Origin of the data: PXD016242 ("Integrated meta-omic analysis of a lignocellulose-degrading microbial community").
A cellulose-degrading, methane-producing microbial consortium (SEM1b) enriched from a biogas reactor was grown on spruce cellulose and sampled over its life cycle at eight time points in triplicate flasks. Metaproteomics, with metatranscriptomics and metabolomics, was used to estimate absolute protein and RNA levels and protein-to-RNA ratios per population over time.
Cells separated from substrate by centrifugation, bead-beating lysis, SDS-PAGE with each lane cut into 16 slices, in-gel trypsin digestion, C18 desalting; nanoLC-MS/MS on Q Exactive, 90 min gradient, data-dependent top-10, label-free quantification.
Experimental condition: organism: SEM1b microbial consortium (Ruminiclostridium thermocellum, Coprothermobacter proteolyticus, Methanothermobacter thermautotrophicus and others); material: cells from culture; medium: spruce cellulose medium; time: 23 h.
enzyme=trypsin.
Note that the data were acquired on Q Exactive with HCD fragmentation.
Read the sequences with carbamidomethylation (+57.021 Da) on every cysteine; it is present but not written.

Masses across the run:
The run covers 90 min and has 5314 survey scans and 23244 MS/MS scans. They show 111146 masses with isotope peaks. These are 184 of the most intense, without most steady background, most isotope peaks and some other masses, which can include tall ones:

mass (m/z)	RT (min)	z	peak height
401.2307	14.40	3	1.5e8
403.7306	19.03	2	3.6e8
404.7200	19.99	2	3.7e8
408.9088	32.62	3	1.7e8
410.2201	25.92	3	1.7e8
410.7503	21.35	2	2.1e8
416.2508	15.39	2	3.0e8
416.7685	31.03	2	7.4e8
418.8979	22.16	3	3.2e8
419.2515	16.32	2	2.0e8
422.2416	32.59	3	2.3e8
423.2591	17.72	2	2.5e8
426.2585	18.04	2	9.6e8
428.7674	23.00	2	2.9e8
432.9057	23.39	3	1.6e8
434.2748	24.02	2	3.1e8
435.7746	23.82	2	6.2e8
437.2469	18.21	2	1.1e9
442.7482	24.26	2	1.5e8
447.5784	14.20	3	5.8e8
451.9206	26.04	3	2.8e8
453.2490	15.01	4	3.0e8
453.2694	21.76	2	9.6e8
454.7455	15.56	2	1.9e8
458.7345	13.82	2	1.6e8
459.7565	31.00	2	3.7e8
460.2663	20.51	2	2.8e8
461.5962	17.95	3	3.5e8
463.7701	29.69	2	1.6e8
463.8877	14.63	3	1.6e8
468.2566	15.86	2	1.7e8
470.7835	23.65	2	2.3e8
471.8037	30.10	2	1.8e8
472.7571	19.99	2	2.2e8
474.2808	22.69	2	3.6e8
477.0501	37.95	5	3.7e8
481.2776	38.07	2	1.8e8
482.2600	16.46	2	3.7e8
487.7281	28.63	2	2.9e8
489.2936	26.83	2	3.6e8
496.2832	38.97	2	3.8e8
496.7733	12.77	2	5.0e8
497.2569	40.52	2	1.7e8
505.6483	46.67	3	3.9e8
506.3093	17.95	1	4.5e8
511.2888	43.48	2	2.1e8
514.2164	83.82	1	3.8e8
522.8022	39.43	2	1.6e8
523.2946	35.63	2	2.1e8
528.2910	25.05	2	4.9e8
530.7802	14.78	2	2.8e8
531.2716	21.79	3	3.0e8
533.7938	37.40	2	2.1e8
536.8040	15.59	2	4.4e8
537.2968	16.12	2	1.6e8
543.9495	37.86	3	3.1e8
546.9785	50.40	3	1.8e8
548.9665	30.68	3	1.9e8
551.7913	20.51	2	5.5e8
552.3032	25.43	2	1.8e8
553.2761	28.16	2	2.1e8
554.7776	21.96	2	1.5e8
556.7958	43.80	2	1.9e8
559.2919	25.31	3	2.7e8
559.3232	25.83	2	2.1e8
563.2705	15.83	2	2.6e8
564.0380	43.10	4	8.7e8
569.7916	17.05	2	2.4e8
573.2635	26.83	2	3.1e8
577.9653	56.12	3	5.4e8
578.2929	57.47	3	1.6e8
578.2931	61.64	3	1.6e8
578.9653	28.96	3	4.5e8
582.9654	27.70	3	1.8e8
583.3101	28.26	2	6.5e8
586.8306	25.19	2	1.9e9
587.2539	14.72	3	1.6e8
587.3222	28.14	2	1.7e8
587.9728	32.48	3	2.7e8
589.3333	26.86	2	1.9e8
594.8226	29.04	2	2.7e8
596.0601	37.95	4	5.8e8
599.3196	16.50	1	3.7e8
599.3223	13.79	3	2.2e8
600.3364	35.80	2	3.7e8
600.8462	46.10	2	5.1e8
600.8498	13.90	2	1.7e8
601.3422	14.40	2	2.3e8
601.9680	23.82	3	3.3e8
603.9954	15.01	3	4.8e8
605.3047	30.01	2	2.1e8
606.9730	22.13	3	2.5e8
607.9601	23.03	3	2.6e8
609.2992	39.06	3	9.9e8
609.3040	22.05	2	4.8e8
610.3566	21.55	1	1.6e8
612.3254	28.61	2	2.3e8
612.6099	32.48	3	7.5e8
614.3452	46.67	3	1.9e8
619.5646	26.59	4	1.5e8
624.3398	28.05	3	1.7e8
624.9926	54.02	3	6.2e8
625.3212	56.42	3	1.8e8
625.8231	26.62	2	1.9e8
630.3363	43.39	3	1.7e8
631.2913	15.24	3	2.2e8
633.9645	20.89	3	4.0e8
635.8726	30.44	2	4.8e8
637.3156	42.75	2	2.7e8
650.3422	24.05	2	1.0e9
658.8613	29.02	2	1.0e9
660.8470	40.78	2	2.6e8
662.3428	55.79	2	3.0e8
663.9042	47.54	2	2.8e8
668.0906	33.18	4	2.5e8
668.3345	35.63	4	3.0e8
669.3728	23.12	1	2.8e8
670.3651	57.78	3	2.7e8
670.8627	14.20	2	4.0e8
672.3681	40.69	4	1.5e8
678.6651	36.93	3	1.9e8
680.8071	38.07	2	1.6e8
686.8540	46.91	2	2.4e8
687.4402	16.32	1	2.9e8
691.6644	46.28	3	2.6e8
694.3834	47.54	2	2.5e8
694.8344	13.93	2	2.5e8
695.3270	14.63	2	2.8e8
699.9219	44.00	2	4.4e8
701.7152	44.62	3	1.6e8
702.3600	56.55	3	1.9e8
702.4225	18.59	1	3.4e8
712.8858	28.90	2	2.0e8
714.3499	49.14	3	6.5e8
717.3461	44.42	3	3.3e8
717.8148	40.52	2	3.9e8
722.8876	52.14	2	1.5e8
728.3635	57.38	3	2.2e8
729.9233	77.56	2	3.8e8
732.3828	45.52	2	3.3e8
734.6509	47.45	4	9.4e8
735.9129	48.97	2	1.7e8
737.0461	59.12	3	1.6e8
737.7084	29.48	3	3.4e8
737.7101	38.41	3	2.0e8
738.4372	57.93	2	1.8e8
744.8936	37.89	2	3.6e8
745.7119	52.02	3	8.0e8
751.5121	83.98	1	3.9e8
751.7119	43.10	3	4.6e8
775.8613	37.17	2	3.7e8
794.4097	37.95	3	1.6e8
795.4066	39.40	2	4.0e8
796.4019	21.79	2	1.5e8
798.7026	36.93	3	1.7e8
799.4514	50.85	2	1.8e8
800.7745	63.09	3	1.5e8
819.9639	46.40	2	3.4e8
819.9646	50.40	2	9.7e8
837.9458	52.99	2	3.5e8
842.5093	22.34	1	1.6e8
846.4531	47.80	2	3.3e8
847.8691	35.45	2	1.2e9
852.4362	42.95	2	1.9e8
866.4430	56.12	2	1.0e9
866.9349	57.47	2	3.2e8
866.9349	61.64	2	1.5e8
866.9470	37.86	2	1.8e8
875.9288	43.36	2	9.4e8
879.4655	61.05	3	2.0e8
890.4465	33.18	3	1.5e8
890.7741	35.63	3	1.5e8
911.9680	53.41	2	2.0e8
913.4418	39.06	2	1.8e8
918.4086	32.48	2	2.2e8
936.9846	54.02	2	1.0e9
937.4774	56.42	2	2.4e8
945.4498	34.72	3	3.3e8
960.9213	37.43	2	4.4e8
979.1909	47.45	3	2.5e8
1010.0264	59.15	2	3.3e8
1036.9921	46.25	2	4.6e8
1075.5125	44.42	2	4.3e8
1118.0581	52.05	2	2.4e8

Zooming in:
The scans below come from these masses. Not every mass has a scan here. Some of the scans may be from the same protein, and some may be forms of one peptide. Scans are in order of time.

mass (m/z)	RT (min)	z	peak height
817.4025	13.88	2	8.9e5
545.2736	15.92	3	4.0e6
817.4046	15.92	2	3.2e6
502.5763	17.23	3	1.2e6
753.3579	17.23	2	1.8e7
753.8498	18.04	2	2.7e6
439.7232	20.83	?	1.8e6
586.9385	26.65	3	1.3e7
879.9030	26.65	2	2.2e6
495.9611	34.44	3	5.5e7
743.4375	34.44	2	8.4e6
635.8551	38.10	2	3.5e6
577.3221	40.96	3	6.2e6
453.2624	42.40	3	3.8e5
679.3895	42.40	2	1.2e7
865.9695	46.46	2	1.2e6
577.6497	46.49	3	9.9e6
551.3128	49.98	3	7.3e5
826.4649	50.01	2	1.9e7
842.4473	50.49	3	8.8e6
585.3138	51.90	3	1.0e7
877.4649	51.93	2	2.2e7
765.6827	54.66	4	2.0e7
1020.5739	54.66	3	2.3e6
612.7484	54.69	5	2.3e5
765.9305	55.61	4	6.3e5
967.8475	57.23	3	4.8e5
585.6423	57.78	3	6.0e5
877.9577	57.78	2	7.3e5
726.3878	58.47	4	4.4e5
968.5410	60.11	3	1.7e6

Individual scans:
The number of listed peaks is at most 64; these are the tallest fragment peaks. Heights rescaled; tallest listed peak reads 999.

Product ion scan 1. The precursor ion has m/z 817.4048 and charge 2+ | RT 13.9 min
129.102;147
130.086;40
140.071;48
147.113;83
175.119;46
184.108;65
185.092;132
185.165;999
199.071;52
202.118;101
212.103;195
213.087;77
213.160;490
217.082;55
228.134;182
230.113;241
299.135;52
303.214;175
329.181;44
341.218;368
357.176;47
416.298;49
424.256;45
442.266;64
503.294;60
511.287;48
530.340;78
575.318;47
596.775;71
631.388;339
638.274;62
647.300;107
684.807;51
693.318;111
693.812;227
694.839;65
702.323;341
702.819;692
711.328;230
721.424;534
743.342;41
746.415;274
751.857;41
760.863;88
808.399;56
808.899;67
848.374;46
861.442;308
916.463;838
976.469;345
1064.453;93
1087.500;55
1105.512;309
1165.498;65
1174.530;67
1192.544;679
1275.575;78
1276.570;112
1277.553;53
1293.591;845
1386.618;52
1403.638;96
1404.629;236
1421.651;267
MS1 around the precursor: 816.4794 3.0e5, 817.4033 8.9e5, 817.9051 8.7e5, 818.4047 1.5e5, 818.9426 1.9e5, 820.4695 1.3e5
Leading candidate: no confident match

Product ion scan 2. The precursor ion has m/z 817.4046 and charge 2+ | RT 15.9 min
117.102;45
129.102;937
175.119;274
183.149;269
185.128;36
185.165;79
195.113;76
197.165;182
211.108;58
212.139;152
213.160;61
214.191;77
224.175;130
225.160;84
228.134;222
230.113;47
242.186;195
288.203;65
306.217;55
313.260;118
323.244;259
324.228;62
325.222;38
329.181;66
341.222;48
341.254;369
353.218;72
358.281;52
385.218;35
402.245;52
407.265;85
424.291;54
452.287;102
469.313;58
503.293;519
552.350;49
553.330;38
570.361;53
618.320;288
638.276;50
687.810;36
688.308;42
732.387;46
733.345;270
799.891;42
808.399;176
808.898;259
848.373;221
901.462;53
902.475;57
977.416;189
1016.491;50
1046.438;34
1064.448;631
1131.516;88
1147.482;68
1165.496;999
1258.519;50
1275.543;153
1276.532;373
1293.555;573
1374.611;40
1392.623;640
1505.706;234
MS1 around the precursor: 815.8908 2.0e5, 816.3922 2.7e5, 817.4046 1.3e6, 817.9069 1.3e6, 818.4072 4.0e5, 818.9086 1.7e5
Leading candidate: KLVQTSEDDDTNIR (almost certain, 99%)
What each peak is: y1 (175.119) | int(LV-CO) (185.165) | int(LV) (213.160) | a2 (214.191) | b2-H2O (224.175) | b2-NH3 (225.160) | int(VQ) (228.134) | int(QT) (230.113) | b2 (242.186) | y2 (288.203) | a3 (313.260) | b3-H2O (323.244) | b3-NH3 (324.228) | int(VQT) (329.181) | b3 (341.254) | y3-NH3 (385.218) | y3 (402.245) | b4-NH3 (452.287) | b4 (469.313) | y4 (503.293) | b5-H2O (552.350) | b5-NH3 (553.330) | b5 (570.361) | y5 (618.320) | y11-H2O(2+) (638.276) | y12-H2O(2+) (687.810) | y12-NH3(2+) (688.308) | y6 (733.345) | precursor-H2O(2+) (808.399) | precursor-NH3(2+) (808.898) | y7 (848.373) | b8 (901.462) | y8 (977.416) | b9 (1016.491) | y9-H2O (1046.438) | y9 (1064.448) | b10 (1131.516) | y10-H2O (1147.482) | y10 (1165.496) | y11-H2O (1275.543) | y11-NH3 (1276.532) | y11 (1293.555) | y12-H2O (1374.611) | y12 (1392.623) | y13 (1505.706)

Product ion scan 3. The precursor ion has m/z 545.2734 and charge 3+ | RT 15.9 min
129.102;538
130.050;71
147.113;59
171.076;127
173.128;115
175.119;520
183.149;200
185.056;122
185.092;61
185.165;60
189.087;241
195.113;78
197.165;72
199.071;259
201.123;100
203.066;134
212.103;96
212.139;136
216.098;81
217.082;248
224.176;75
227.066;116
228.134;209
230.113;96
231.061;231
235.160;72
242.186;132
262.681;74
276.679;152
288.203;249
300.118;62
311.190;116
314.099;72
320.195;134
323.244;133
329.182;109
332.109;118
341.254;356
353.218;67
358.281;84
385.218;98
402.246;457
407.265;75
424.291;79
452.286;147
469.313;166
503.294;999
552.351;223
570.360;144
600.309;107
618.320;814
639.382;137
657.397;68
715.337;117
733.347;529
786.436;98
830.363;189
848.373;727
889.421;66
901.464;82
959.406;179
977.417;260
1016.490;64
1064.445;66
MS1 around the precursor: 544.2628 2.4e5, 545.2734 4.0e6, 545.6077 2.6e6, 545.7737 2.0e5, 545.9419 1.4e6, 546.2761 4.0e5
Same neutral mass as scan 2, at another charge and at about the same time. Recurring here: that scan's y2, y3, y4, y5, y6, y7, y8 and y9.
Leading candidate: KLVQTSEDDDTNIR (almost certain, 99%)
What each peak is: int(TS-H2O) (171.076) | y1 (175.119) | int(TS) (189.087) | int(SE-H2O) (199.071) | int(DD-CO) (203.066) | int(QT-H2O) (212.103) | int(TN) (216.098) | int(SE) (217.082) | b2-H2O (224.176) | int(VQ) (228.134) | int(QT) (230.113) | int(DD) (231.061) | b4(2+) (235.160) | b2 (242.186) | b5-H2O(2+) (276.679) | y2 (288.203) | int(SED-H2O) (314.099) | b6-H2O(2+) (320.195) | b3-H2O (323.244) | int(VQT) (329.182) | int(SED) (332.109) | b3 (341.254) | y3-NH3 (385.218) | y3 (402.246) | b4-NH3 (452.286) | b4 (469.313) | y4 (503.294) | b5-H2O (552.351) | b5 (570.360) | y5-H2O (600.309) | y5 (618.320) | b6-H2O (639.382) | b6 (657.397) | y6-H2O (715.337) | y6 (733.347) | b7 (786.436) | y7-H2O (830.363) | y7 (848.373) | b8 (901.464) | y8-H2O (959.406) | y8 (977.417) | b9 (1016.490) | y9 (1064.445)

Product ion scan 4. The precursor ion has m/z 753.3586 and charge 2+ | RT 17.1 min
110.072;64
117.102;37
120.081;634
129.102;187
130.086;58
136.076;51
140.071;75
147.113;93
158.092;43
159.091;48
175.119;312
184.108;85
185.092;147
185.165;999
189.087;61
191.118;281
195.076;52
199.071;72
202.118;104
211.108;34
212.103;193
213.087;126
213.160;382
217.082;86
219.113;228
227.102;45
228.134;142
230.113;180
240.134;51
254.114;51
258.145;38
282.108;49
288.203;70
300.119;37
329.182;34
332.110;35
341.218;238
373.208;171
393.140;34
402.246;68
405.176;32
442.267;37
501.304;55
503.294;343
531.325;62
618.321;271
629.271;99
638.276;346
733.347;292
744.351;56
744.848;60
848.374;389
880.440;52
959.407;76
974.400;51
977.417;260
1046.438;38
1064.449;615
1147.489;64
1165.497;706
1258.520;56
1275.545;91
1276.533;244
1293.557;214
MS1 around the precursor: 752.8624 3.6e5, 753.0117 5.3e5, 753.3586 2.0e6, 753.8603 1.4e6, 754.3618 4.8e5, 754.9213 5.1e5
Compared with scan 2, the neutral mass is about 128.09 Da lighter. Recurring here: that scan's y4, y5, y6, y7, y8, y9, y10 and y11. Shifted by that mass: scan 2's b3 to 213.160 (b2 here), b4 to 341.218 (b3 here), b5 to 442.267 (b4 here).
Leading candidate: LVQTSEDDDTNIR (almost certain, 99%)
What each peak is: y1-NH3 (158.092) | y1 (175.119) | a2 (185.165) | int(TS) (189.087) | int(SE-H2O) (199.071) | int(QT-CO) (202.118) | int(QT-H2O) (212.103) | b2 (213.160) | int(SE) (217.082) | int(VQ) (228.134) | int(QT) (230.113) | y2 (288.203) | int(VQT) (329.182) | int(SED) (332.110) | b3 (341.218) | y3 (402.246) | b4 (442.267) | y4 (503.294) | y5 (618.321) | y11-H2O(2+) (638.276) | y6 (733.347) | precursor-H2O(2+) (744.351) | precursor-NH3(2+) (744.848) | y7 (848.374) | y8-H2O (959.407) | y8 (977.417) | y9-H2O (1046.438) | y9 (1064.449) | y10-H2O (1147.489) | y10 (1165.497) | y11-H2O (1275.545) | y11-NH3 (1276.533) | y11 (1293.557)

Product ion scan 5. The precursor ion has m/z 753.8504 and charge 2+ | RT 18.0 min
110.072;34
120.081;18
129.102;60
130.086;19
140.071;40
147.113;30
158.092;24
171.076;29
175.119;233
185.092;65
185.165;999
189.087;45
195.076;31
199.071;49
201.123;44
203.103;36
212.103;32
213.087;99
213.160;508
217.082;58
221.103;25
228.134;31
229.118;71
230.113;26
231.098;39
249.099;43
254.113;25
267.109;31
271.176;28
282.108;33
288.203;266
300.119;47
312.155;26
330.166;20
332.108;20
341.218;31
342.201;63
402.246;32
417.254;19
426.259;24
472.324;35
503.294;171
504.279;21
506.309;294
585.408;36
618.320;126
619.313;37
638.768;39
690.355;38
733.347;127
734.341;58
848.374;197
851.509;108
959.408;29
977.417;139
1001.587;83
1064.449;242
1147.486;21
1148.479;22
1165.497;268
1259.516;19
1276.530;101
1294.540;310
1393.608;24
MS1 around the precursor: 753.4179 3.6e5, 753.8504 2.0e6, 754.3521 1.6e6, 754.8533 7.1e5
Against scan 4, the neutral mass is about 0.98 Da heavier. The peaks in common include that scan's y3, y4, y5, y6, y7, y8, y9 and y10. Moved by the same mass: scan 4's b3 to 342.201, y11 to 1294.540.
Leading candidate: LVQ[+0.9840]TSEDDDTNIR (almost certain, 99%)
What each peak is: y1-NH3 (158.092) | int(TS-H2O) (171.076) | y1 (175.119) | a2 (185.165) | int(TS) (189.087) | int(SE-H2O) (199.071) | int(VQ[+0.9840]-CO) (201.123) | int(Q[+0.9840]T-CO) (203.103) | int(Q[+0.9840]T-H2O) (213.087) | b2 (213.160) | int(SE) (217.082) | int(NI) (228.134) | int(VQ[+0.9840]) (229.118) | int(Q[+0.9840]T) (231.098) | y2-NH3 (271.176) | y2 (288.203) | int(VQ[+0.9840]T-H2O) (312.155) | int(VQ[+0.9840]T) (330.166) | int(SED) (332.108) | b3 (342.201) | y3 (402.246) | y4 (503.294) | y5 (618.320) | y11-H2O(2+) (638.768) | y6 (733.347) | y7 (848.374) | y8-H2O (959.408) | y8 (977.417) | y9 (1064.449) | y10-H2O (1147.486) | y10-NH3 (1148.479) | y10 (1165.497) | y11-H2O (1276.530) | y11 (1294.540) | y12 (1393.608)

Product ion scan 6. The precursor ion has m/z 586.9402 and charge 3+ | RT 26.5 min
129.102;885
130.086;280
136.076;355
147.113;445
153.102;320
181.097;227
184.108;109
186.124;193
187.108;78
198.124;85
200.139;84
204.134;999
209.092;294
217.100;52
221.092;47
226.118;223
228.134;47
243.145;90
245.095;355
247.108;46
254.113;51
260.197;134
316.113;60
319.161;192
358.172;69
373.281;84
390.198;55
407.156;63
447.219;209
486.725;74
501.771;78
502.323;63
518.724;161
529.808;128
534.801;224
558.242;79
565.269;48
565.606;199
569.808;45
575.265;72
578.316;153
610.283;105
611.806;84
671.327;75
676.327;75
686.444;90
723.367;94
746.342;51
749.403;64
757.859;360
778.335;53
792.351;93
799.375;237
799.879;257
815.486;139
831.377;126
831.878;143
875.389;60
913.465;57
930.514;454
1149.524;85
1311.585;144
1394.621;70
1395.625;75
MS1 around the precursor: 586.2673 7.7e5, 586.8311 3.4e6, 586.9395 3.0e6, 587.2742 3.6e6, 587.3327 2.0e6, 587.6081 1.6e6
Leading candidate: PM[+15.9949]YEDRIDLYGADGK (almost certain, 99%)
What each peak is: y1-H2O (129.102) | y1-NH3 (130.086) | imm. Y (136.076) | y1 (147.113) | b2-CH4SO (181.097) | y2-H2O (186.124) | y2-NH3 (187.108) | y2 (204.134) | a2 (217.100) | int(YG) (221.092) | b2 (245.095) | y3 (319.161) | y4 (390.198) | int(YGAD) (407.156) | y5 (447.219) | b8(2+) (518.724) | precursor-CH4SO(3+) (565.606) | b9(2+) (575.265) | y6 (610.283) | y11(2+) (611.806) | y12(2+) (676.327) | y7 (723.367) | y13(2+) (757.859) | b13(2+) (778.335) | y14-CH4SO(2+) (799.375) | y14-CH4SO(2+)+i (799.879) | y14(2+) (831.377) | y14(2+)+i (831.878) | b9 (1149.524)

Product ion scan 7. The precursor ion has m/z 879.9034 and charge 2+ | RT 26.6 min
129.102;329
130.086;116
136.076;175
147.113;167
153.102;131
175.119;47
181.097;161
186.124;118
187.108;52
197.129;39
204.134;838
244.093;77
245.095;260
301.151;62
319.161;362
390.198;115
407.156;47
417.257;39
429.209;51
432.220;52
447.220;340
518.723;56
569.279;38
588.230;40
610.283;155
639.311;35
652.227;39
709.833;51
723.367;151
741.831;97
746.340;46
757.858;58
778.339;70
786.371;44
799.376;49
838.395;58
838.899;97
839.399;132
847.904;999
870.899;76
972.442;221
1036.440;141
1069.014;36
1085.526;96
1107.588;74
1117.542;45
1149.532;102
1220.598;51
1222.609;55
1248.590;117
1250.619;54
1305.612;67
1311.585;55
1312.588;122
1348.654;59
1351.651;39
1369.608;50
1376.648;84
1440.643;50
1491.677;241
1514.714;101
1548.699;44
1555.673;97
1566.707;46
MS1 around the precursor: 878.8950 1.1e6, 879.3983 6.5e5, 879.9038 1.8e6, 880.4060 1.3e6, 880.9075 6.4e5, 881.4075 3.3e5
The same neutral mass as scan 6, at another charge and at about the same time. Shared peaks include scan 6's y1, y2, y3, y4, y5, y6, y7 and y13(2+).
Leading candidate: PM[+15.9949]YEDRIDLYGADGK (almost certain, 99%)
What each peak is: y1-H2O (129.102) | y1-NH3 (130.086) | imm. Y (136.076) | y1 (147.113) | b2-CH4SO (181.097) | y2-H2O (186.124) | y2-NH3 (187.108) | y2 (204.134) | int(GAD) (244.093) | b2 (245.095) | y3-H2O (301.151) | y3 (319.161) | y4 (390.198) | int(YGAD) (407.156) | y5-H2O (429.209) | y5 (447.220) | b8(2+) (518.723) | b5-CH4SO (588.230) | y6 (610.283) | b5 (652.227) | y7 (723.367) | y13(2+) (757.858) | b13(2+) (778.339) | y8 (838.395) | precursor-CH4SO(2+) (847.904) | precursor-H2O(2+) (870.899) | b8-CH4SO (972.442) | b8 (1036.440) | b9-CH4SO (1085.526) | y10 (1107.588) | b9 (1149.532) | y11 (1222.609) | b10-CH4SO (1248.590) | b11-CH4SO (1305.612) | b10 (1312.588) | y12 (1351.651) | b11 (1369.608) | b12-CH4SO (1376.648) | b12 (1440.643) | b13-CH4SO (1491.677) | y13 (1514.714) | b14-CH4SO (1548.699) | b13 (1555.673)

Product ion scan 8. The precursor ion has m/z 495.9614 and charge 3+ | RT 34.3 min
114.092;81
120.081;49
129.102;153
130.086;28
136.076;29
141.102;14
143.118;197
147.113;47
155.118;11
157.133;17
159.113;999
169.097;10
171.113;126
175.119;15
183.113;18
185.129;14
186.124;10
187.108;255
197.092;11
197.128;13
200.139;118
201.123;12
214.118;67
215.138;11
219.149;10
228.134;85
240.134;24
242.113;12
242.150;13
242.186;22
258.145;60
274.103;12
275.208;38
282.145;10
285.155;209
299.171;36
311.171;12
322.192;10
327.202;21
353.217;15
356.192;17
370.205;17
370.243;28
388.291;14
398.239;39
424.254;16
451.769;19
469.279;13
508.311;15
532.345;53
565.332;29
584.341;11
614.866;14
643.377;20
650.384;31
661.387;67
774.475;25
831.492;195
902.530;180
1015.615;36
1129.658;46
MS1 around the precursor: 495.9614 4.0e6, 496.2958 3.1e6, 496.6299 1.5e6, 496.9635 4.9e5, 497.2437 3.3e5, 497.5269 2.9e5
Leading candidate: SVAVNLAGIEGSLKK (almost certain, 99%)
What each peak is: y1-H2O (129.102) | y1-NH3 (130.086) | int(VA-CO) (143.118) | y1 (147.113) | int(LA-CO) (157.133) | a2 (159.113) | b2-H2O (169.097) | int(VA) (171.113) | int(SL-H2O) (183.113) | int(LA) (185.129) | int(VN-CO) (186.124) | b2 (187.108) | int(NL-CO) (200.139) | int(SL) (201.123) | int(VN) (214.118) | int(NL) (228.134) | b3-H2O (240.134) | int(LAG) (242.150) | int(LK) (242.186) | b3 (258.145) | int(EGS) (274.103) | y2 (275.208) | int(AVN) (285.155) | int(NLA) (299.171) | y6-H2O(2+) (322.192) | int(VNL) (327.202) | int(NLAG) (356.192) | y3 (388.291) | int(AVNL) (398.239) | y9(2+) (451.769) | y10(2+) (508.311) | y5 (532.345) | y11(2+) (565.332) | b6 (584.341) | y12(2+) (614.866) | y6-H2O (643.377) | y13(2+) (650.384) | y6 (661.387) | y7 (774.475) | y8 (831.492) | y9 (902.530) | y10 (1015.615) | y11 (1129.658)

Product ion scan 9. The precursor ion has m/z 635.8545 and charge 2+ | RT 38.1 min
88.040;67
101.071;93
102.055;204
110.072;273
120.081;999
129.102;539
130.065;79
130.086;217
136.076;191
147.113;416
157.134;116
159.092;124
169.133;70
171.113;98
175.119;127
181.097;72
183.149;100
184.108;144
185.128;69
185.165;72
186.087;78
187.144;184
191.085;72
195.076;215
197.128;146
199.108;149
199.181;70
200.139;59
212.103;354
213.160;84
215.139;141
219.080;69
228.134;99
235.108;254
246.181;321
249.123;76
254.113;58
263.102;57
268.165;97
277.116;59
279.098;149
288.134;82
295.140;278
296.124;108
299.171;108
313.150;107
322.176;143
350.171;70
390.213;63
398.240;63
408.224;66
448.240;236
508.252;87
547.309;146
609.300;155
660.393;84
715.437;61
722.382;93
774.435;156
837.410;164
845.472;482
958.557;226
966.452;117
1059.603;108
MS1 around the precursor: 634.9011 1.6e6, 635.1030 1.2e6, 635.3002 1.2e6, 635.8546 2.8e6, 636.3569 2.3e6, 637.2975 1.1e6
Leading candidate: NPTIANLVSDVK (almost certain, 99%)
What each peak is: imm. D (88.040) | y1-H2O (129.102) | y1-NH3 (130.086) | y1 (147.113) | a2 (184.108) | b2-NH3 (195.076) | b2 (212.103) | y2 (246.181) | b3-H2O (295.140) | b3-NH3 (296.124) | int(IAN) (299.171) | b3 (313.150) | int(ANLV) (398.240) | b4-H2O (408.224) | y4 (448.240) | y5 (547.309) | y6 (660.393) | y7 (774.435) | y8 (845.472) | y9 (958.557) | y10 (1059.603)

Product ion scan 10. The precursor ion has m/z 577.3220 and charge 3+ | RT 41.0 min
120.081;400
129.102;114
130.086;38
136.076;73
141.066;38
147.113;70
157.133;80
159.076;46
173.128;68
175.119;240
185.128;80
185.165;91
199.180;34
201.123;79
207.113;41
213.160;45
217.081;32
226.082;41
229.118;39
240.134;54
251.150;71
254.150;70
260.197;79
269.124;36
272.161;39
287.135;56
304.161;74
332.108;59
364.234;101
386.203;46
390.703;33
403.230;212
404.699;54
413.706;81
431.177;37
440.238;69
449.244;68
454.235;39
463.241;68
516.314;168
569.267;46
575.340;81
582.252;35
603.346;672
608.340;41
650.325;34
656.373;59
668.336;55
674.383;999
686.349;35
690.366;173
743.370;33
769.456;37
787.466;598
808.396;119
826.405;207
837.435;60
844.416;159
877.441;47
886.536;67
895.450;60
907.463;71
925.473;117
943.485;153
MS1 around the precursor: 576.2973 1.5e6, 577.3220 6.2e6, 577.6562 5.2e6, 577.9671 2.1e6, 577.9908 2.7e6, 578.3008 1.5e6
Leading candidate: ENGKGTVGTVIASLVER (almost certain, 99%)
What each peak is: int(GT-H2O) (141.066) | int(IA-CO) (157.133) | int(GT) (159.076) | int(TV-CO) (173.128) | y1 (175.119) | int(IA) (185.128) | int(VI-CO) (185.165) | int(TV) (201.123) | int(VI) (213.160) | b2-H2O (226.082) | int(VE) (229.118) | int(IAS-H2O) (254.150) | int(IAS) (272.161) | y2-NH3 (287.135) | y2 (304.161) | y3-NH3 (386.203) | y3 (403.230) | b9-H2O(2+) (413.706) | b10-H2O(2+) (463.241) | y4 (516.314) | b6-H2O (569.267) | y5 (603.346) | y6-H2O (656.373) | b7-H2O (668.336) | y6 (674.383) | b7 (686.349) | b8 (743.370) | y7-H2O (769.456) | y7 (787.466) | b9-H2O (826.405) | b9 (844.416) | y8 (886.536) | b10-H2O (925.473) | b10 (943.485)

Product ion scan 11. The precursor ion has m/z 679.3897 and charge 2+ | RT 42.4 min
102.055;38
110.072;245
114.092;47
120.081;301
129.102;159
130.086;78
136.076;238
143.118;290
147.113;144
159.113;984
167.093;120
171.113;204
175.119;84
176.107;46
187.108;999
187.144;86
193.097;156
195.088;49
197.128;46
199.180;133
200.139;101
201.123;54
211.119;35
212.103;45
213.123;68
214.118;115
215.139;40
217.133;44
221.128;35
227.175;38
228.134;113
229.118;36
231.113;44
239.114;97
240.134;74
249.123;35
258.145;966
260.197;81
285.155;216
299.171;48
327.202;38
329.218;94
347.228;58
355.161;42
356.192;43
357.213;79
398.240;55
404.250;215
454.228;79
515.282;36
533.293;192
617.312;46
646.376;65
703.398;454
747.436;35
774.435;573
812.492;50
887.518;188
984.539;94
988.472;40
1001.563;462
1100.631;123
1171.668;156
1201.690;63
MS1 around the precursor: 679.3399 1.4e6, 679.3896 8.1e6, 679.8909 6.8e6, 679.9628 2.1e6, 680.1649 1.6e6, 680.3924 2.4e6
Relative to scan 8, the neutral mass is about 128.10 Da lighter. Shared peaks include that scan's b2, b3 and y1. Moved by the same mass: that scan's y3 to 260.197 (y2 here), y5 to 404.250 (y4 here), y6 to 533.293 (y5 here), y7 to 646.376 (y6 here), y8 to 703.398 (y7 here).
Leading candidate: SVAVNLAGIEGSLK (almost certain, 99%)
What each peak is: imm. E (102.055) | y1-H2O (129.102) | y1-NH3 (130.086) | int(VA-CO) (143.118) | y1 (147.113) | a2 (159.113) | int(VA) (171.113) | b2 (187.108) | int(NL-CO) (200.139) | int(SL) (201.123) | int(VN) (214.118) | int(NL) (228.134) | b3-H2O (240.134) | b3 (258.145) | y2 (260.197) | int(AVN) (285.155) | int(NLA) (299.171) | int(VNL) (327.202) | y3-H2O (329.218) | y3 (347.228) | int(NLAG) (356.192) | b4 (357.213) | int(AVNL) (398.240) | y4 (404.250) | b5-NH3 (454.228) | y5-H2O (515.282) | y5 (533.293) | y6 (646.376) | y7 (703.398) | y8 (774.435) | y9 (887.518) | y10-NH3 (984.539) | y10 (1001.563) | y11 (1100.631) | y12 (1171.668)

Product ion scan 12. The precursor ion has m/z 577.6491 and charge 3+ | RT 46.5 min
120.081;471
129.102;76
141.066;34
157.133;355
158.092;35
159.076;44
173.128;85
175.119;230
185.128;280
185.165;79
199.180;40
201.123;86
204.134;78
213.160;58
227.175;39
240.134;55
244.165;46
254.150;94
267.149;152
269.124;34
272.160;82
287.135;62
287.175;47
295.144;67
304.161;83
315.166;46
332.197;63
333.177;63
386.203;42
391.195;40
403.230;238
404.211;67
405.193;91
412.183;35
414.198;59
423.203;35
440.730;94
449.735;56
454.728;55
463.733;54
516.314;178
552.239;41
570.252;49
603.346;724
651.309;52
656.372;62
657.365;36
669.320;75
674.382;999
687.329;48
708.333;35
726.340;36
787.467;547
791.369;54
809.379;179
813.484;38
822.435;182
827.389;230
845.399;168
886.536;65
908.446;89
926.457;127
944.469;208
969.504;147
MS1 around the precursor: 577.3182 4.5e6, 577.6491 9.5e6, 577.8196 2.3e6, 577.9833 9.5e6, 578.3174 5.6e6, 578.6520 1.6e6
Relative to scan 10, the neutral mass is about 0.98 Da heavier. Recurring here: that scan's y1, y2, y3, y4, y5, y6, y7 and y8. Moved by the same mass: that scan's b7 to 687.329, b9 to 845.399, b10 to 944.469.
Leading candidate: EN[+0.9840]GKGTVGTVIASLVER (highly likely, 95%)
What each peak is: int(GT-H2O) (141.066) | int(IA-CO) (157.133) | y1-NH3 (158.092) | int(GT) (159.076) | int(TV-CO) (173.128) | y1 (175.119) | int(IA) (185.128) | int(VI-CO) (185.165) | int(TV) (201.123) | int(VI) (213.160) | int(IAS-H2O) (254.150) | int(IAS) (272.160) | y2-NH3 (287.135) | y2 (304.161) | int(GTVG) (315.166) | y3-NH3 (386.203) | y3 (403.230) | b4-H2O (412.183) | b9-H2O(2+) (414.198) | b9(2+) (423.203) | b10-H2O(2+) (463.733) | y4 (516.314) | b6-H2O (570.252) | y5 (603.346) | y6-H2O (656.372) | b7-H2O (669.320) | y6 (674.382) | b7 (687.329) | b8-H2O (726.340) | y7 (787.467) | b9-H2O (827.389) | b9 (845.399) | y8 (886.536) | b10-H2O (926.457) | b10 (944.469)

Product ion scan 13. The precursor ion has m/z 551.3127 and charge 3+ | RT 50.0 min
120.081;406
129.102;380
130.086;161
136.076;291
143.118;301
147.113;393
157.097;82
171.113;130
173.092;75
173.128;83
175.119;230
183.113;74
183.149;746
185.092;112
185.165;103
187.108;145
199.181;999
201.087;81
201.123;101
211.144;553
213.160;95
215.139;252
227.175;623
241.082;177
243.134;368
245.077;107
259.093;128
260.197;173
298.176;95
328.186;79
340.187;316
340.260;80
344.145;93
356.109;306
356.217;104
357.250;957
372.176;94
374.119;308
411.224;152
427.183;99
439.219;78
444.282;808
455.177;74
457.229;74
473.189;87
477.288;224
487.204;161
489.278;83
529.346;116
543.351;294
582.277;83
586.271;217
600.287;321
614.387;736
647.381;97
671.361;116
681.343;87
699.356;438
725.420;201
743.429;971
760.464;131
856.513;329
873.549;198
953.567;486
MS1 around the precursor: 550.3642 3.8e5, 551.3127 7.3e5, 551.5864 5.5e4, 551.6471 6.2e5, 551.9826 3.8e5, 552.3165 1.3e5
Leading candidate: LLEEDVPLEAVSPLK (almost certain, 99%)
What each peak is: y1-H2O (129.102) | y1-NH3 (130.086) | int(AV-CO) (143.118) | y1 (147.113) | int(SP-CO) (157.097) | int(AV) (171.113) | int(EA-CO) (173.092) | int(PL-CO) (183.149) | int(SP) (185.092) | int(VS) (187.108) | a2 (199.181) | int(EA) (201.087) | int(PL) (211.144) | int(LE-CO) (215.139) | b2 (227.175) | int(EE-H2O) (241.082) | int(LE) (243.134) | int(ED) (245.077) | int(EE) (259.093) | y2 (260.197) | int(SPL) (298.176) | int(PLE) (340.187) | int(EDV) (344.145) | int(EED-H2O) (356.109) | b3 (356.217) | y3 (357.250) | int(LEE) (372.176) | int(EED) (374.119) | int(PLEA) (411.224) | y4 (444.282) | int(EEDV) (473.189) | y9(2+) (477.288) | int(LEED) (487.204) | y5 (543.351) | b5-H2O (582.277) | b5 (600.287) | y6 (614.387) | a6 (671.361) | b6-H2O (681.343) | b6 (699.356) | y7-H2O (725.420) | y7 (743.429) | y8 (856.513) | y9 (953.567)

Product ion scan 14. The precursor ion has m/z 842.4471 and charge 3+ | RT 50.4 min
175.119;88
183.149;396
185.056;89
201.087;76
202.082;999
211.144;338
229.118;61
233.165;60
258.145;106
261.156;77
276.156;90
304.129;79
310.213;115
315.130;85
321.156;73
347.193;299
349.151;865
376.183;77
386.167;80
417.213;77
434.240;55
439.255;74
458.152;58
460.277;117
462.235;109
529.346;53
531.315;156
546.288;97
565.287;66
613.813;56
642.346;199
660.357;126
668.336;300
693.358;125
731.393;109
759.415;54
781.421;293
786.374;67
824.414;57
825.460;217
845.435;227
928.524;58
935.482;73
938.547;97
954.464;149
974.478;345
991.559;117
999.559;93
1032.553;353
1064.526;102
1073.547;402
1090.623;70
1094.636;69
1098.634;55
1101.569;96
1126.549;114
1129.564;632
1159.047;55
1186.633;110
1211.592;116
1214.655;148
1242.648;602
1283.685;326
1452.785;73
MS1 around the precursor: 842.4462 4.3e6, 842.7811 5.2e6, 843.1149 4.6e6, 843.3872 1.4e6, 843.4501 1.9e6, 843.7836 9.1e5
Leading candidate: SNFIPGREVELPIVENAEAIAEK (almost certain, 99%)
What each peak is: int(IP-CO) (183.149) | b2-NH3 (185.056) | int(AE) (201.087) | b2 (202.082) | int(IP) (211.144) | int(EV) (229.118) | y2-H2O (258.145) | y2 (276.156) | int(PIV) (310.213) | int(ENA) (315.130) | a3 (321.156) | y3 (347.193) | b3 (349.151) | int(NAEA) (386.167) | a4 (434.240) | int(VELP) (439.255) | y4 (460.277) | b4 (462.235) | y5 (531.315) | b10(2+) (565.287) | y12(2+) (642.346) | y6 (660.357) | int(PGREVE) (668.336) | y7 (731.393) | y8 (845.435) | y9 (974.478) | y19(2+) (1032.553) | y10 (1073.547) | a10 (1101.569) | b10 (1129.564) | y11 (1186.633) | a11 (1214.655) | b11 (1242.648) | y12 (1283.685) | b13 (1452.785)

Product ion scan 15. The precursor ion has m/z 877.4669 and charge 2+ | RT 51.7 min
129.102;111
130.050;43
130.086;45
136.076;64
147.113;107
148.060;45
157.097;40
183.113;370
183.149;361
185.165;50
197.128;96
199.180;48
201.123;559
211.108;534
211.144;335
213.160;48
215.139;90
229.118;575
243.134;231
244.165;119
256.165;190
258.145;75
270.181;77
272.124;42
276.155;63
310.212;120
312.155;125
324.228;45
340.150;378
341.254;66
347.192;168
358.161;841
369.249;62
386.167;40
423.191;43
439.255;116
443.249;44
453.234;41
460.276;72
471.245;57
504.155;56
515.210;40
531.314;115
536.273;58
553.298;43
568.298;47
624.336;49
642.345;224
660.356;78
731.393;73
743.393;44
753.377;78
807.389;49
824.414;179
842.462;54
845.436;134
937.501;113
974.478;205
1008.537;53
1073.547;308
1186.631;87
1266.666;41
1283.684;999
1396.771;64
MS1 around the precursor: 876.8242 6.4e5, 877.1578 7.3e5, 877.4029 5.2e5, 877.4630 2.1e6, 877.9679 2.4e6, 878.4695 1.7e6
Relative to scan 14, the neutral mass is about 771.40 Da lighter. The peaks in common include scan 14's y6, y7, y8, y9, y10, y11, y12 and y12(2+). Shifted by that mass: that scan's b10 to 358.161 (b3 here), b11 to 471.245 (b4 here).
Leading candidate: EVELPIVENAEAIAEK (almost certain, 99%)
What each peak is: y1-H2O (129.102) | y1-NH3 (130.086) | y1 (147.113) | int(LP-CO) (183.149) | int(IV-CO) (185.165) | a2 (201.123) | b2-H2O (211.108) | int(LP) (211.144) | int(IV) (213.160) | int(EL-CO) (215.139) | b2 (229.118) | int(EL) (243.134) | int(AIA) (256.165) | y2-H2O (258.145) | int(AEA) (272.124) | y2 (276.155) | int(PIV) (310.212) | int(LPI) (324.228) | b3-H2O (340.150) | y3 (347.192) | b3 (358.161) | int(NAEA) (386.167) | int(VELP) (439.255) | y4-NH3 (443.249) | b4-H2O (453.234) | y4 (460.276) | b4 (471.245) | y5 (531.314) | int(PIVEN) (553.298) | b5 (568.298) | int(PIVENA) (624.336) | y12(2+) (642.345) | y6 (660.356) | y7 (731.393) | y8 (845.436) | y9 (974.478) | y10 (1073.547) | y11 (1186.631) | y12-NH3 (1266.666) | y12 (1283.684) | y13 (1396.771)

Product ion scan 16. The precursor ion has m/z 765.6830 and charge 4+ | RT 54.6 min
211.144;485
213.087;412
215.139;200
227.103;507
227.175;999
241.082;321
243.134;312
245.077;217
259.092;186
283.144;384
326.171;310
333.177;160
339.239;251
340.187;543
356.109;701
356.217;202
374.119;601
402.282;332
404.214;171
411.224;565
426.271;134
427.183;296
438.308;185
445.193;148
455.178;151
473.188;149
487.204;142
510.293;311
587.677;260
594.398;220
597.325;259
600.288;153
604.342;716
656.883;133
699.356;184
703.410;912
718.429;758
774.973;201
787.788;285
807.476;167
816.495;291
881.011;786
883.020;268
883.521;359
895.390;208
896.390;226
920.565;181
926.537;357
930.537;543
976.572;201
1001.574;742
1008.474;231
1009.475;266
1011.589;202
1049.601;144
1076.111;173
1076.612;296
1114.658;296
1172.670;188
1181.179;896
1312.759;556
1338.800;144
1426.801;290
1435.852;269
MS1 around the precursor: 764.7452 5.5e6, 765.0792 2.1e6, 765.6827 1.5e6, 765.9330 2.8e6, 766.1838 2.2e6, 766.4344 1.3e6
Relative to scan 13, the neutral mass is about 1407.79 Da heavier. Recurring here: scan 13's b2, b3, b5 and b6. Moved by the same mass, divided by the ion's charge: that scan's y9(2+) to 1181.179 (y22(2+) here).
Leading candidate: LLEEDVPLEAVSPLKNPTIANLVSDVKR (almost certain, 99%)
What each peak is: int(PL) (211.144) | int(TI) (215.139) | b2 (227.175) | int(EE-H2O) (241.082) | int(LE) (243.134) | int(ED) (245.077) | int(EE) (259.092) | int(PLK) (339.239) | int(PLE) (340.187) | int(EED-H2O) (356.109) | b3 (356.217) | int(EED) (374.119) | y3 (402.282) | int(PLEA) (411.224) | int(SPLK) (426.271) | int(EEDV) (473.188) | int(LEED) (487.204) | int(PLEAV) (510.293) | int(PLEAVS) (597.325) | b5 (600.288) | y5 (604.342) | y12(2+) (656.883) | b6 (699.356) | y6 (703.410) | y22(3+) (787.788) | y7 (816.495) | y16(2+) (883.020) | y16(2+)+i (883.521) | y17(2+) (926.537) | y8 (930.537) | y9 (1001.574) | y19(2+) (1011.589) | y20(2+) (1076.111) | y20(2+)+i (1076.612) | y10 (1114.658) | y22-NH3(2+) (1172.670) | y22(2+) (1181.179) | y12 (1312.759) | y13 (1426.801)

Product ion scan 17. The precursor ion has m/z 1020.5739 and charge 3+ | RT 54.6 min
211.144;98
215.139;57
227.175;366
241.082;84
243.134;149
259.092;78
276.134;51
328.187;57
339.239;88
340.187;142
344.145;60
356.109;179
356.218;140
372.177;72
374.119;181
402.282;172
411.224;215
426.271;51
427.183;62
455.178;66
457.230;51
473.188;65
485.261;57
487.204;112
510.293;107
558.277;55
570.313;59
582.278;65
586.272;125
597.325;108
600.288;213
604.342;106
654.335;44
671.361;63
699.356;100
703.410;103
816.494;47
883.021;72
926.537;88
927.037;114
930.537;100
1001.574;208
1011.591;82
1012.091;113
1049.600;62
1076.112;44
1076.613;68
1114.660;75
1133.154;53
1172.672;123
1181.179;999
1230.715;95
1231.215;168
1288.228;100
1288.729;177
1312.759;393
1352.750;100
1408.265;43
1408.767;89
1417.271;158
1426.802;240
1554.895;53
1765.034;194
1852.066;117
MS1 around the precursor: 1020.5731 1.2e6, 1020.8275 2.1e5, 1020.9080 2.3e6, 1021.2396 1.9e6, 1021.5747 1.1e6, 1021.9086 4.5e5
The same neutral mass as scan 16, in a different charge state and at about the same time. The peaks in common include that scan's y10, y12, y13, y16(2+), y17(2+), y19(2+), y20(2+) and y22(2+).
Leading candidate: LLEEDVPLEAVSPLKNPTIANLVSDVKR (almost certain, 99%)
What each peak is: int(PL) (211.144) | int(TI) (215.139) | b2 (227.175) | int(EE-H2O) (241.082) | int(LE) (243.134) | int(EE) (259.092) | int(PLK) (339.239) | int(PLE) (340.187) | int(EDV) (344.145) | int(EED-H2O) (356.109) | b3 (356.218) | int(LEE) (372.177) | int(EED) (374.119) | y3 (402.282) | int(PLEA) (411.224) | int(SPLK) (426.271) | int(EEDV) (473.188) | b4 (485.261) | int(LEED) (487.204) | int(PLEAV) (510.293) | b5-H2O (582.278) | int(PLEAVS) (597.325) | b5 (600.288) | y5 (604.342) | a6 (671.361) | b6 (699.356) | y6 (703.410) | y7 (816.494) | y16(2+) (883.021) | y17(2+) (926.537) | y17(2+)+i (927.037) | y8 (930.537) | y9 (1001.574) | y19(2+) (1011.591) | y19(2+)+i (1012.091) | y20(2+) (1076.112) | y20(2+)+i (1076.613) | y10 (1114.660) | y22-NH3(2+) (1172.672) | y22(2+) (1181.179) | y23(2+) (1230.715) | y23(2+)+i (1231.215) | y24(2+) (1288.228) | y24(2+)+i (1288.729) | y12 (1312.759) | y25(2+) (1352.750) | y26-H2O(2+) (1408.265) | y26-H2O(2+)+i (1408.767) | y26(2+) (1417.271) | y13 (1426.802) | y14 (1554.895) | y16 (1765.034) | y17 (1852.066)

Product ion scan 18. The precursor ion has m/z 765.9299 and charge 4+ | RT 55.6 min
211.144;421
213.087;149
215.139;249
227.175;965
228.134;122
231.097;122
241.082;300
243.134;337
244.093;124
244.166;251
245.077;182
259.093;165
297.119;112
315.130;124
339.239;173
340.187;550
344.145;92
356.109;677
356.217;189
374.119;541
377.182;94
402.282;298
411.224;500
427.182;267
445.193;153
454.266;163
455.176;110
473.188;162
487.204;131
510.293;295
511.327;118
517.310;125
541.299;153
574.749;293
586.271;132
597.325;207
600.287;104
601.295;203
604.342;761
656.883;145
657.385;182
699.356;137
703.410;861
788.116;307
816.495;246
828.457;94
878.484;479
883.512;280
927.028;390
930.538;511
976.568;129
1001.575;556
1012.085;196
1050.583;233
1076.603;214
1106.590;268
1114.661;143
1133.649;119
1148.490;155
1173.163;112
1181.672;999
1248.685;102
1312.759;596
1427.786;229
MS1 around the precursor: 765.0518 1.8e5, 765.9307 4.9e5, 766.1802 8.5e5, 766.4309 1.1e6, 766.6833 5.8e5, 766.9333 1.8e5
Relative to scan 16, the neutral mass is about 0.99 Da heavier. Recurring here: that scan's y5, y6, y7, y8, y9, y10, y12 and y12(2+). Moved by the same mass, divided by the ion's charge: that scan's y13 to 1427.786, y16(2+) to 883.512, y17(2+) to 927.028, y19(2+) to 1012.085, y20(2+) to 1076.603.
Leading candidate: LLEEDVPLEAVSPLKN[+0.9840]PTIANLVSDVKR (almost certain, 98%)
What each peak is: int(PL) (211.144) | int(N[+0.9840]P) (213.087) | int(TI) (215.139) | b2 (227.175) | int(NL) (228.134) | int(EE-CO) (231.097) | int(EE-H2O) (241.082) | int(LE) (243.134) | int(ED) (245.077) | int(EE) (259.093) | int(PLK) (339.239) | int(PLE) (340.187) | int(EDV) (344.145) | int(EED-H2O) (356.109) | b3 (356.217) | int(EED) (374.119) | y3 (402.282) | int(PLEA) (411.224) | int(PLKN[+0.9840]) (454.266) | int(EEDV) (473.188) | int(LEED) (487.204) | int(PLEAV) (510.293) | y4 (517.310) | int(PLEAVS) (597.325) | b5 (600.287) | y5 (604.342) | y12(2+) (656.883) | y12(2+)+i (657.385) | b6 (699.356) | y6 (703.410) | y22(3+) (788.116) | y7 (816.495) | y16(2+) (883.512) | y17(2+) (927.028) | y8 (930.538) | y18(2+) (976.568) | y9 (1001.575) | y19(2+) (1012.085) | y20(2+) (1076.603) | y10 (1114.661) | y22-NH3(2+) (1173.163) | y22(2+) (1181.672) | y12 (1312.759) | y13 (1427.786)

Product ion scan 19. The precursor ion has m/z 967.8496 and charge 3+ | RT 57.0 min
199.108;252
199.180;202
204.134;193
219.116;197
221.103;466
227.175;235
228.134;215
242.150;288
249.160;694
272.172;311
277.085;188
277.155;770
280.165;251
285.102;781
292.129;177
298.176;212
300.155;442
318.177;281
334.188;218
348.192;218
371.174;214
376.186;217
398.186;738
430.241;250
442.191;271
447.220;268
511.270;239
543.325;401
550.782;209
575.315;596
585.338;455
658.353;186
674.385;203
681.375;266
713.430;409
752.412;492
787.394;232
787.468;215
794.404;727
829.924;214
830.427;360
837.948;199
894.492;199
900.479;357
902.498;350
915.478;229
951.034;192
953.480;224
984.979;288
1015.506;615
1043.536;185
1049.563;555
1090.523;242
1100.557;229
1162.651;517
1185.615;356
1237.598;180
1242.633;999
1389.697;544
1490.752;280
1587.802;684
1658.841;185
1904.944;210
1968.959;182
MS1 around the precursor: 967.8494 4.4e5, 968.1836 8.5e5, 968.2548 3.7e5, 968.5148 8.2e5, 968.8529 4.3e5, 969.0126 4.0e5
Leading candidate: M[+15.9949]HLLGLAYQGLNANNLLFDLVKENGK (almost certain, 99%)
What each peak is: y2 (204.134) | b2-CH4SO (221.103) | int(GLA) (242.150) | b2 (285.102) | y3 (318.177) | b3-CH4SO (334.188) | int(LAY) (348.192) | int(LFD) (376.186) | b3 (398.186) | y4 (447.220) | b4 (511.270) | b10(2+) (550.782) | y5 (575.315) | y6 (674.385) | b6 (681.375) | b7 (752.412) | y7 (787.468) | y8 (902.498) | b8 (915.478) | b9 (1043.536) | y9 (1049.563) | b10 (1100.557) | y10 (1162.651)

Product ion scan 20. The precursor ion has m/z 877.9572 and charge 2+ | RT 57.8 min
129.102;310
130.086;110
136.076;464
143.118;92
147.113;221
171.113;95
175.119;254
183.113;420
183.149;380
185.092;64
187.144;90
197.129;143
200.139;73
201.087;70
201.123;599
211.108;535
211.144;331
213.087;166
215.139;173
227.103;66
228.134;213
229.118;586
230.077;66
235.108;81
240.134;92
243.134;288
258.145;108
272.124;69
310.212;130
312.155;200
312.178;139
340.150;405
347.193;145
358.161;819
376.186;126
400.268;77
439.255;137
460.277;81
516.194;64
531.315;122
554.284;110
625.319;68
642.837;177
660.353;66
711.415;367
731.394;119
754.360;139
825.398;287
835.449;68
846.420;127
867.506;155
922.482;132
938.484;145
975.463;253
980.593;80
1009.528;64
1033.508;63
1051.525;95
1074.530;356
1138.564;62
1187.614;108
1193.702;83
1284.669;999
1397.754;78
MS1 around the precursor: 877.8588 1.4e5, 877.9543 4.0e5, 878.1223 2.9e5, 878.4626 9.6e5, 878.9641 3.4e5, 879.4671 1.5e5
Relative to scan 15, the neutral mass is about 0.98 Da heavier. Recurring here: scan 15's b2, b3, y1, y3, y4, y5, y6 and y7. Shifted by that mass: that scan's y8 to 846.420, y9 to 975.463, y10 to 1074.530, y11 to 1187.614, y12 to 1284.669.
Leading candidate: EVELPIVEN[+0.9840]AEAIAEK (almost certain, 99%)
What each peak is: y1-H2O (129.102) | y1-NH3 (130.086) | y1 (147.113) | int(LP-CO) (183.149) | int(AE) (201.087) | a2 (201.123) | b2-H2O (211.108) | int(LP) (211.144) | int(EL-CO) (215.139) | b2 (229.118) | int(EL) (243.134) | y2-H2O (258.145) | int(AEA) (272.124) | int(PIV) (310.212) | b3-H2O (340.150) | y3 (347.193) | b3 (358.161) | int(VELP) (439.255) | y4 (460.277) | y5 (531.315) | int(PIVEN[+0.9840]) (554.284) | int(PIVEN[+0.9840]A) (625.319) | y12(2+) (642.837) | y6 (660.353) | y7 (731.394) | y8 (846.420) | y9 (975.463) | y10 (1074.530) | y11 (1187.614) | y12 (1284.669) | y13 (1397.754)

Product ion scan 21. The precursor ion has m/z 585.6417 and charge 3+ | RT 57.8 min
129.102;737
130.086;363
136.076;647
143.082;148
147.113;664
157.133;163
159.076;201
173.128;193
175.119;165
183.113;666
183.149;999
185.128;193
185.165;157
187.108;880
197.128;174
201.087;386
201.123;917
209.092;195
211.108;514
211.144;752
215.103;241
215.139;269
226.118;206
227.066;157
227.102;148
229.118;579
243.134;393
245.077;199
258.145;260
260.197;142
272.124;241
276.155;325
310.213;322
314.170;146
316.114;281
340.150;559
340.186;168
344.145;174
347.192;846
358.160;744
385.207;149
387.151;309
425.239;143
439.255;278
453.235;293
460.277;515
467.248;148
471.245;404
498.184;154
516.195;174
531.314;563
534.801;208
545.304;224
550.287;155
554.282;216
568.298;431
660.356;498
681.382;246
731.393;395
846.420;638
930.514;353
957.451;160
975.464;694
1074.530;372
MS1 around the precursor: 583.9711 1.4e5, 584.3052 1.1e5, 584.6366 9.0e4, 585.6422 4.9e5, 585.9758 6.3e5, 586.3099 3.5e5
Same neutral mass as scan 20, at another charge and at about the same time. Shared peaks include scan 20's y3, y4, y5, y6, y7, y8, y9 and y10.
Leading candidate: EVELPIVEN[+0.9840]AEAIAEK (almost certain, 99%)
What each peak is: y1-H2O (129.102) | y1-NH3 (130.086) | y1 (147.113) | int(AI-CO) (157.133) | int(LP-CO) (183.149) | int(AI) (185.128) | int(AE) (201.087) | a2 (201.123) | b2-H2O (211.108) | int(LP) (211.144) | int(EL-CO) (215.139) | int(EN[+0.9840]-H2O) (227.066) | b2 (229.118) | int(EL) (243.134) | int(EN[+0.9840]) (245.077) | y2-H2O (258.145) | int(AEA) (272.124) | y2 (276.155) | int(PIV) (310.213) | int(EAI) (314.170) | int(EN[+0.9840]A) (316.114) | b3-H2O (340.150) | int(ELP) (340.186) | int(VEN[+0.9840]) (344.145) | y3 (347.192) | b3 (358.160) | int(AEAI) (385.207) | int(N[+0.9840]AEA) (387.151) | int(VELP) (439.255) | b4-H2O (453.235) | y4 (460.277) | b4 (471.245) | y5 (531.314) | b5-H2O (550.287) | int(PIVEN[+0.9840]) (554.282) | b5 (568.298) | y6 (660.356) | b6 (681.382) | y7 (731.393) | y8 (846.420) | y9-H2O (957.451) | y9 (975.464) | y10 (1074.530)

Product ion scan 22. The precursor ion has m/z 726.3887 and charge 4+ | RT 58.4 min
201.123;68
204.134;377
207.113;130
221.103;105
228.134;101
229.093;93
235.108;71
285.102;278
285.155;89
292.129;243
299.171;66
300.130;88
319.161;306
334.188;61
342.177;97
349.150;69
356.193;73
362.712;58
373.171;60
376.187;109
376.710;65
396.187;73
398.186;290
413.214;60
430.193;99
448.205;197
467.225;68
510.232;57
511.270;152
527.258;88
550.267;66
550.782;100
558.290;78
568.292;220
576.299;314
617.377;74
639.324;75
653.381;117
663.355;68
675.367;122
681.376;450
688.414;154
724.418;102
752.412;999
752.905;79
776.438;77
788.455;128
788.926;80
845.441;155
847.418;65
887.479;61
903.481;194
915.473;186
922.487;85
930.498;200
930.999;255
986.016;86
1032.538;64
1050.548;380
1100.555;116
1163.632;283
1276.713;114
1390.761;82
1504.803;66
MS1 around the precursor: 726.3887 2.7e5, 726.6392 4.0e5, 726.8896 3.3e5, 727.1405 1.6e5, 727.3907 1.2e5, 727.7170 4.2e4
Against scan 19, this peptide measures about 1.00 Da heavier. Recurring here: scan 19's b3, b4, b6, b7, b8, b10, b10(2+) and y2. Moved by the same mass: that scan's y6 to 675.367, y7 to 788.455, y8 to 903.481, y9 to 1050.548, y10 to 1163.632.
Leading candidate: M[+15.9949]HLLGLAYQGLNANNLLFDLVKEN[+0.9840]GK (highly likely, 95%)
What each peak is: y2 (204.134) | int(AY-CO) (207.113) | b2-CH4SO (221.103) | int(LN) (228.134) | int(NN) (229.093) | int(AY) (235.108) | b2 (285.102) | int(GLN) (285.155) | int(YQ) (292.129) | int(QGL) (299.171) | int(NAN) (300.130) | y3 (319.161) | b3-CH4SO (334.188) | int(NNL) (342.177) | int(YQG) (349.150) | int(GLNA) (356.193) | int(KEN[+0.9840]) (373.171) | int(LFD) (376.187) | b7(2+) (376.710) | b3 (398.186) | int(QGLN) (413.214) | y4-H2O (430.193) | y4 (448.205) | b4 (511.270) | b10(2+) (550.782) | y5-H2O (558.290) | b5 (568.292) | y5 (576.299) | b6-CH4SO (617.377) | a6 (653.381) | y18(3+) (663.355) | y6 (675.367) | b6 (681.376) | b7-CH4SO (688.414) | a7 (724.418) | b7 (752.412) | y13(2+) (752.905) | y7 (788.455) | y15(2+) (845.441) | a8 (887.479) | y8 (903.481) | b8 (915.473) | y17(2+) (930.498) | y17(2+)+i (930.999) | y18-NH3(2+) (986.016) | y9-H2O (1032.538) | y9 (1050.548) | b10 (1100.555) | y10 (1163.632) | y11 (1276.713) | y12 (1390.761) | y13 (1504.803)

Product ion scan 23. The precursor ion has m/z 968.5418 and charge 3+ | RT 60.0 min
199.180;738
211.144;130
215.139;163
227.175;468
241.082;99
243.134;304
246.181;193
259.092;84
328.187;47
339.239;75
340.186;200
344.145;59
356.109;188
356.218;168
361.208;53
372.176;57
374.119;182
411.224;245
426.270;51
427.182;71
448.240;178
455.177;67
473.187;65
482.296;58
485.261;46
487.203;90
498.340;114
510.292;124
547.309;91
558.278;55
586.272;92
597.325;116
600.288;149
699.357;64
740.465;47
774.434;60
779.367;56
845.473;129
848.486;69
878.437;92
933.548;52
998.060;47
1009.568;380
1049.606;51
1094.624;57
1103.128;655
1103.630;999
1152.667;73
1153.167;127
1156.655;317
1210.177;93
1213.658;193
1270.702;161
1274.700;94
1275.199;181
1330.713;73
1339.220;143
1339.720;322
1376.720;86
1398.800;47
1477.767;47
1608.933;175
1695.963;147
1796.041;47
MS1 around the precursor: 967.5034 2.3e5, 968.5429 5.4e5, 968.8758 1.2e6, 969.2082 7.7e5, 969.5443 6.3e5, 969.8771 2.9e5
Against scan 17, this peptide measures about 156.10 Da lighter. The peaks in common include that scan's b2, b3, b4, b5 and b6. Moved by the same mass: that scan's y3 to 246.181 (y2 here), y5 to 448.240 (y4 here), y6 to 547.309 (y5 here), y8 to 774.434 (y7 here), y9 to 845.473 (y8 here).
Leading candidate: LLEEDVPLEAVSPLKNPTIANLVSDVK (almost certain, 99%)
What each peak is: a2 (199.180) | int(PL) (211.144) | int(TI) (215.139) | b2 (227.175) | int(EE-H2O) (241.082) | int(LE) (243.134) | y2 (246.181) | int(EE) (259.092) | int(PLK) (339.239) | int(PLE) (340.186) | int(EDV) (344.145) | int(EED-H2O) (356.109) | b3 (356.218) | y3 (361.208) | int(LEE) (372.176) | int(EED) (374.119) | int(PLEA) (411.224) | int(SPLK) (426.270) | y4 (448.240) | int(EEDV) (473.187) | b4 (485.261) | int(LEED) (487.203) | int(PLEAV) (510.292) | y5 (547.309) | int(PLEAVS) (597.325) | b5 (600.288) | b6 (699.357) | y7 (774.434) | y8 (845.473) | y16(2+) (848.486) | y18(2+) (933.548) | y19(2+) (998.060) | y21-NH3(2+) (1094.624) | y21(2+) (1103.128) | y21(2+)+i (1103.630) | y22(2+) (1152.667) | y22(2+)+i (1153.167) | y11 (1156.655) | y23(2+) (1210.177) | y12 (1270.702) | y24(2+) (1274.700) | y24(2+)+i (1275.199) | y25-NH3(2+) (1330.713) | y25(2+) (1339.220) | y25(2+)+i (1339.720) | y13 (1398.800) | y15 (1608.933) | y16 (1695.963)

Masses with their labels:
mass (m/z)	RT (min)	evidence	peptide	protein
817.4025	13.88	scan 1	not assigned	-
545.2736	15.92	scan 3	KLVQTSEDDDTNIR	a variant or close relative of mrtB
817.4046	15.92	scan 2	KLVQTSEDDDTNIR	a variant or close relative of mrtB
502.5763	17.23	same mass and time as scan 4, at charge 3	LVQTSEDDDTNIR	mrtB
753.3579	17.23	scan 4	LVQTSEDDDTNIR	mrtB
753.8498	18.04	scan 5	LVQ[+0.9840]TSEDDDTNIR	mrtB
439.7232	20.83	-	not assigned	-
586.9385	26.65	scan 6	PM[+15.9949]YEDRIDLYGADGK	mrtB
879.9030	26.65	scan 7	PM[+15.9949]YEDRIDLYGADGK	mrtB
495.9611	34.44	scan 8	SVAVNLAGIEGSLKK	mrtB
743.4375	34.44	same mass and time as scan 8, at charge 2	SVAVNLAGIEGSLKK	mrtB
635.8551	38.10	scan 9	NPTIANLVSDVK	mrtB
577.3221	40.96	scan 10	ENGKGTVGTVIASLVER	a variant or close relative of mrtB
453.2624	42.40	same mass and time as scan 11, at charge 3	SVAVNLAGIEGSLK	mrtB
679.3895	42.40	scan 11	SVAVNLAGIEGSLK	mrtB
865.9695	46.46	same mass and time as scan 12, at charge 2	EN[+0.9840]GKGTVGTVIASLVER	a variant or close relative of mrtB
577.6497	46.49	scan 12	EN[+0.9840]GKGTVGTVIASLVER	a variant or close relative of mrtB
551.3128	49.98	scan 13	LLEEDVPLEAVSPLK	mrtB
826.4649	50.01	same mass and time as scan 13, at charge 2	LLEEDVPLEAVSPLK	mrtB
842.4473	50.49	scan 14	SNFIPGREVELPIVENAEAIAEK	mrtB
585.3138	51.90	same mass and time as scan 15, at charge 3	EVELPIVENAEAIAEK	mrtB
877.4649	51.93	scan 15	EVELPIVENAEAIAEK	mrtB
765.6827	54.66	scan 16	LLEEDVPLEAVSPLKNPTIANLVSDVKR	mrtB
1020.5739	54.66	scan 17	LLEEDVPLEAVSPLKNPTIANLVSDVKR	mrtB
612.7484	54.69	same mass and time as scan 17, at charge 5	LLEEDVPLEAVSPLKNPTIANLVSDVKR	mrtB
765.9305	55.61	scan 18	LLEEDVPLEAVSPLKN[+0.9840]PTIANLVSDVKR	mrtB
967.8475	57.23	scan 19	M[+15.9949]HLLGLAYQGLNANNLLFDLVKENGK	a variant or close relative of mrtB
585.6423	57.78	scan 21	EVELPIVEN[+0.9840]AEAIAEK	mrtB
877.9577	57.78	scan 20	EVELPIVEN[+0.9840]AEAIAEK	mrtB
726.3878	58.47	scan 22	M[+15.9949]HLLGLAYQGLNANNLLFDLVKEN[+0.9840]GK	a variant or close relative of mrtB
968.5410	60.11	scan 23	LLEEDVPLEAVSPLKNPTIANLVSDVK	mrtB

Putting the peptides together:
- Scans 2, 3, 4, 5, 6, 7, 8, 9, 10, 11, 12, 13, 14, 15, 16, 17, 18, 19, 20, 21, 22 and 23: 13 peptides of Methyl-coenzyme M reductase II subunit beta (mrtB, P21111, Methanothermobacter thermautotrophicus) or of its close relatives.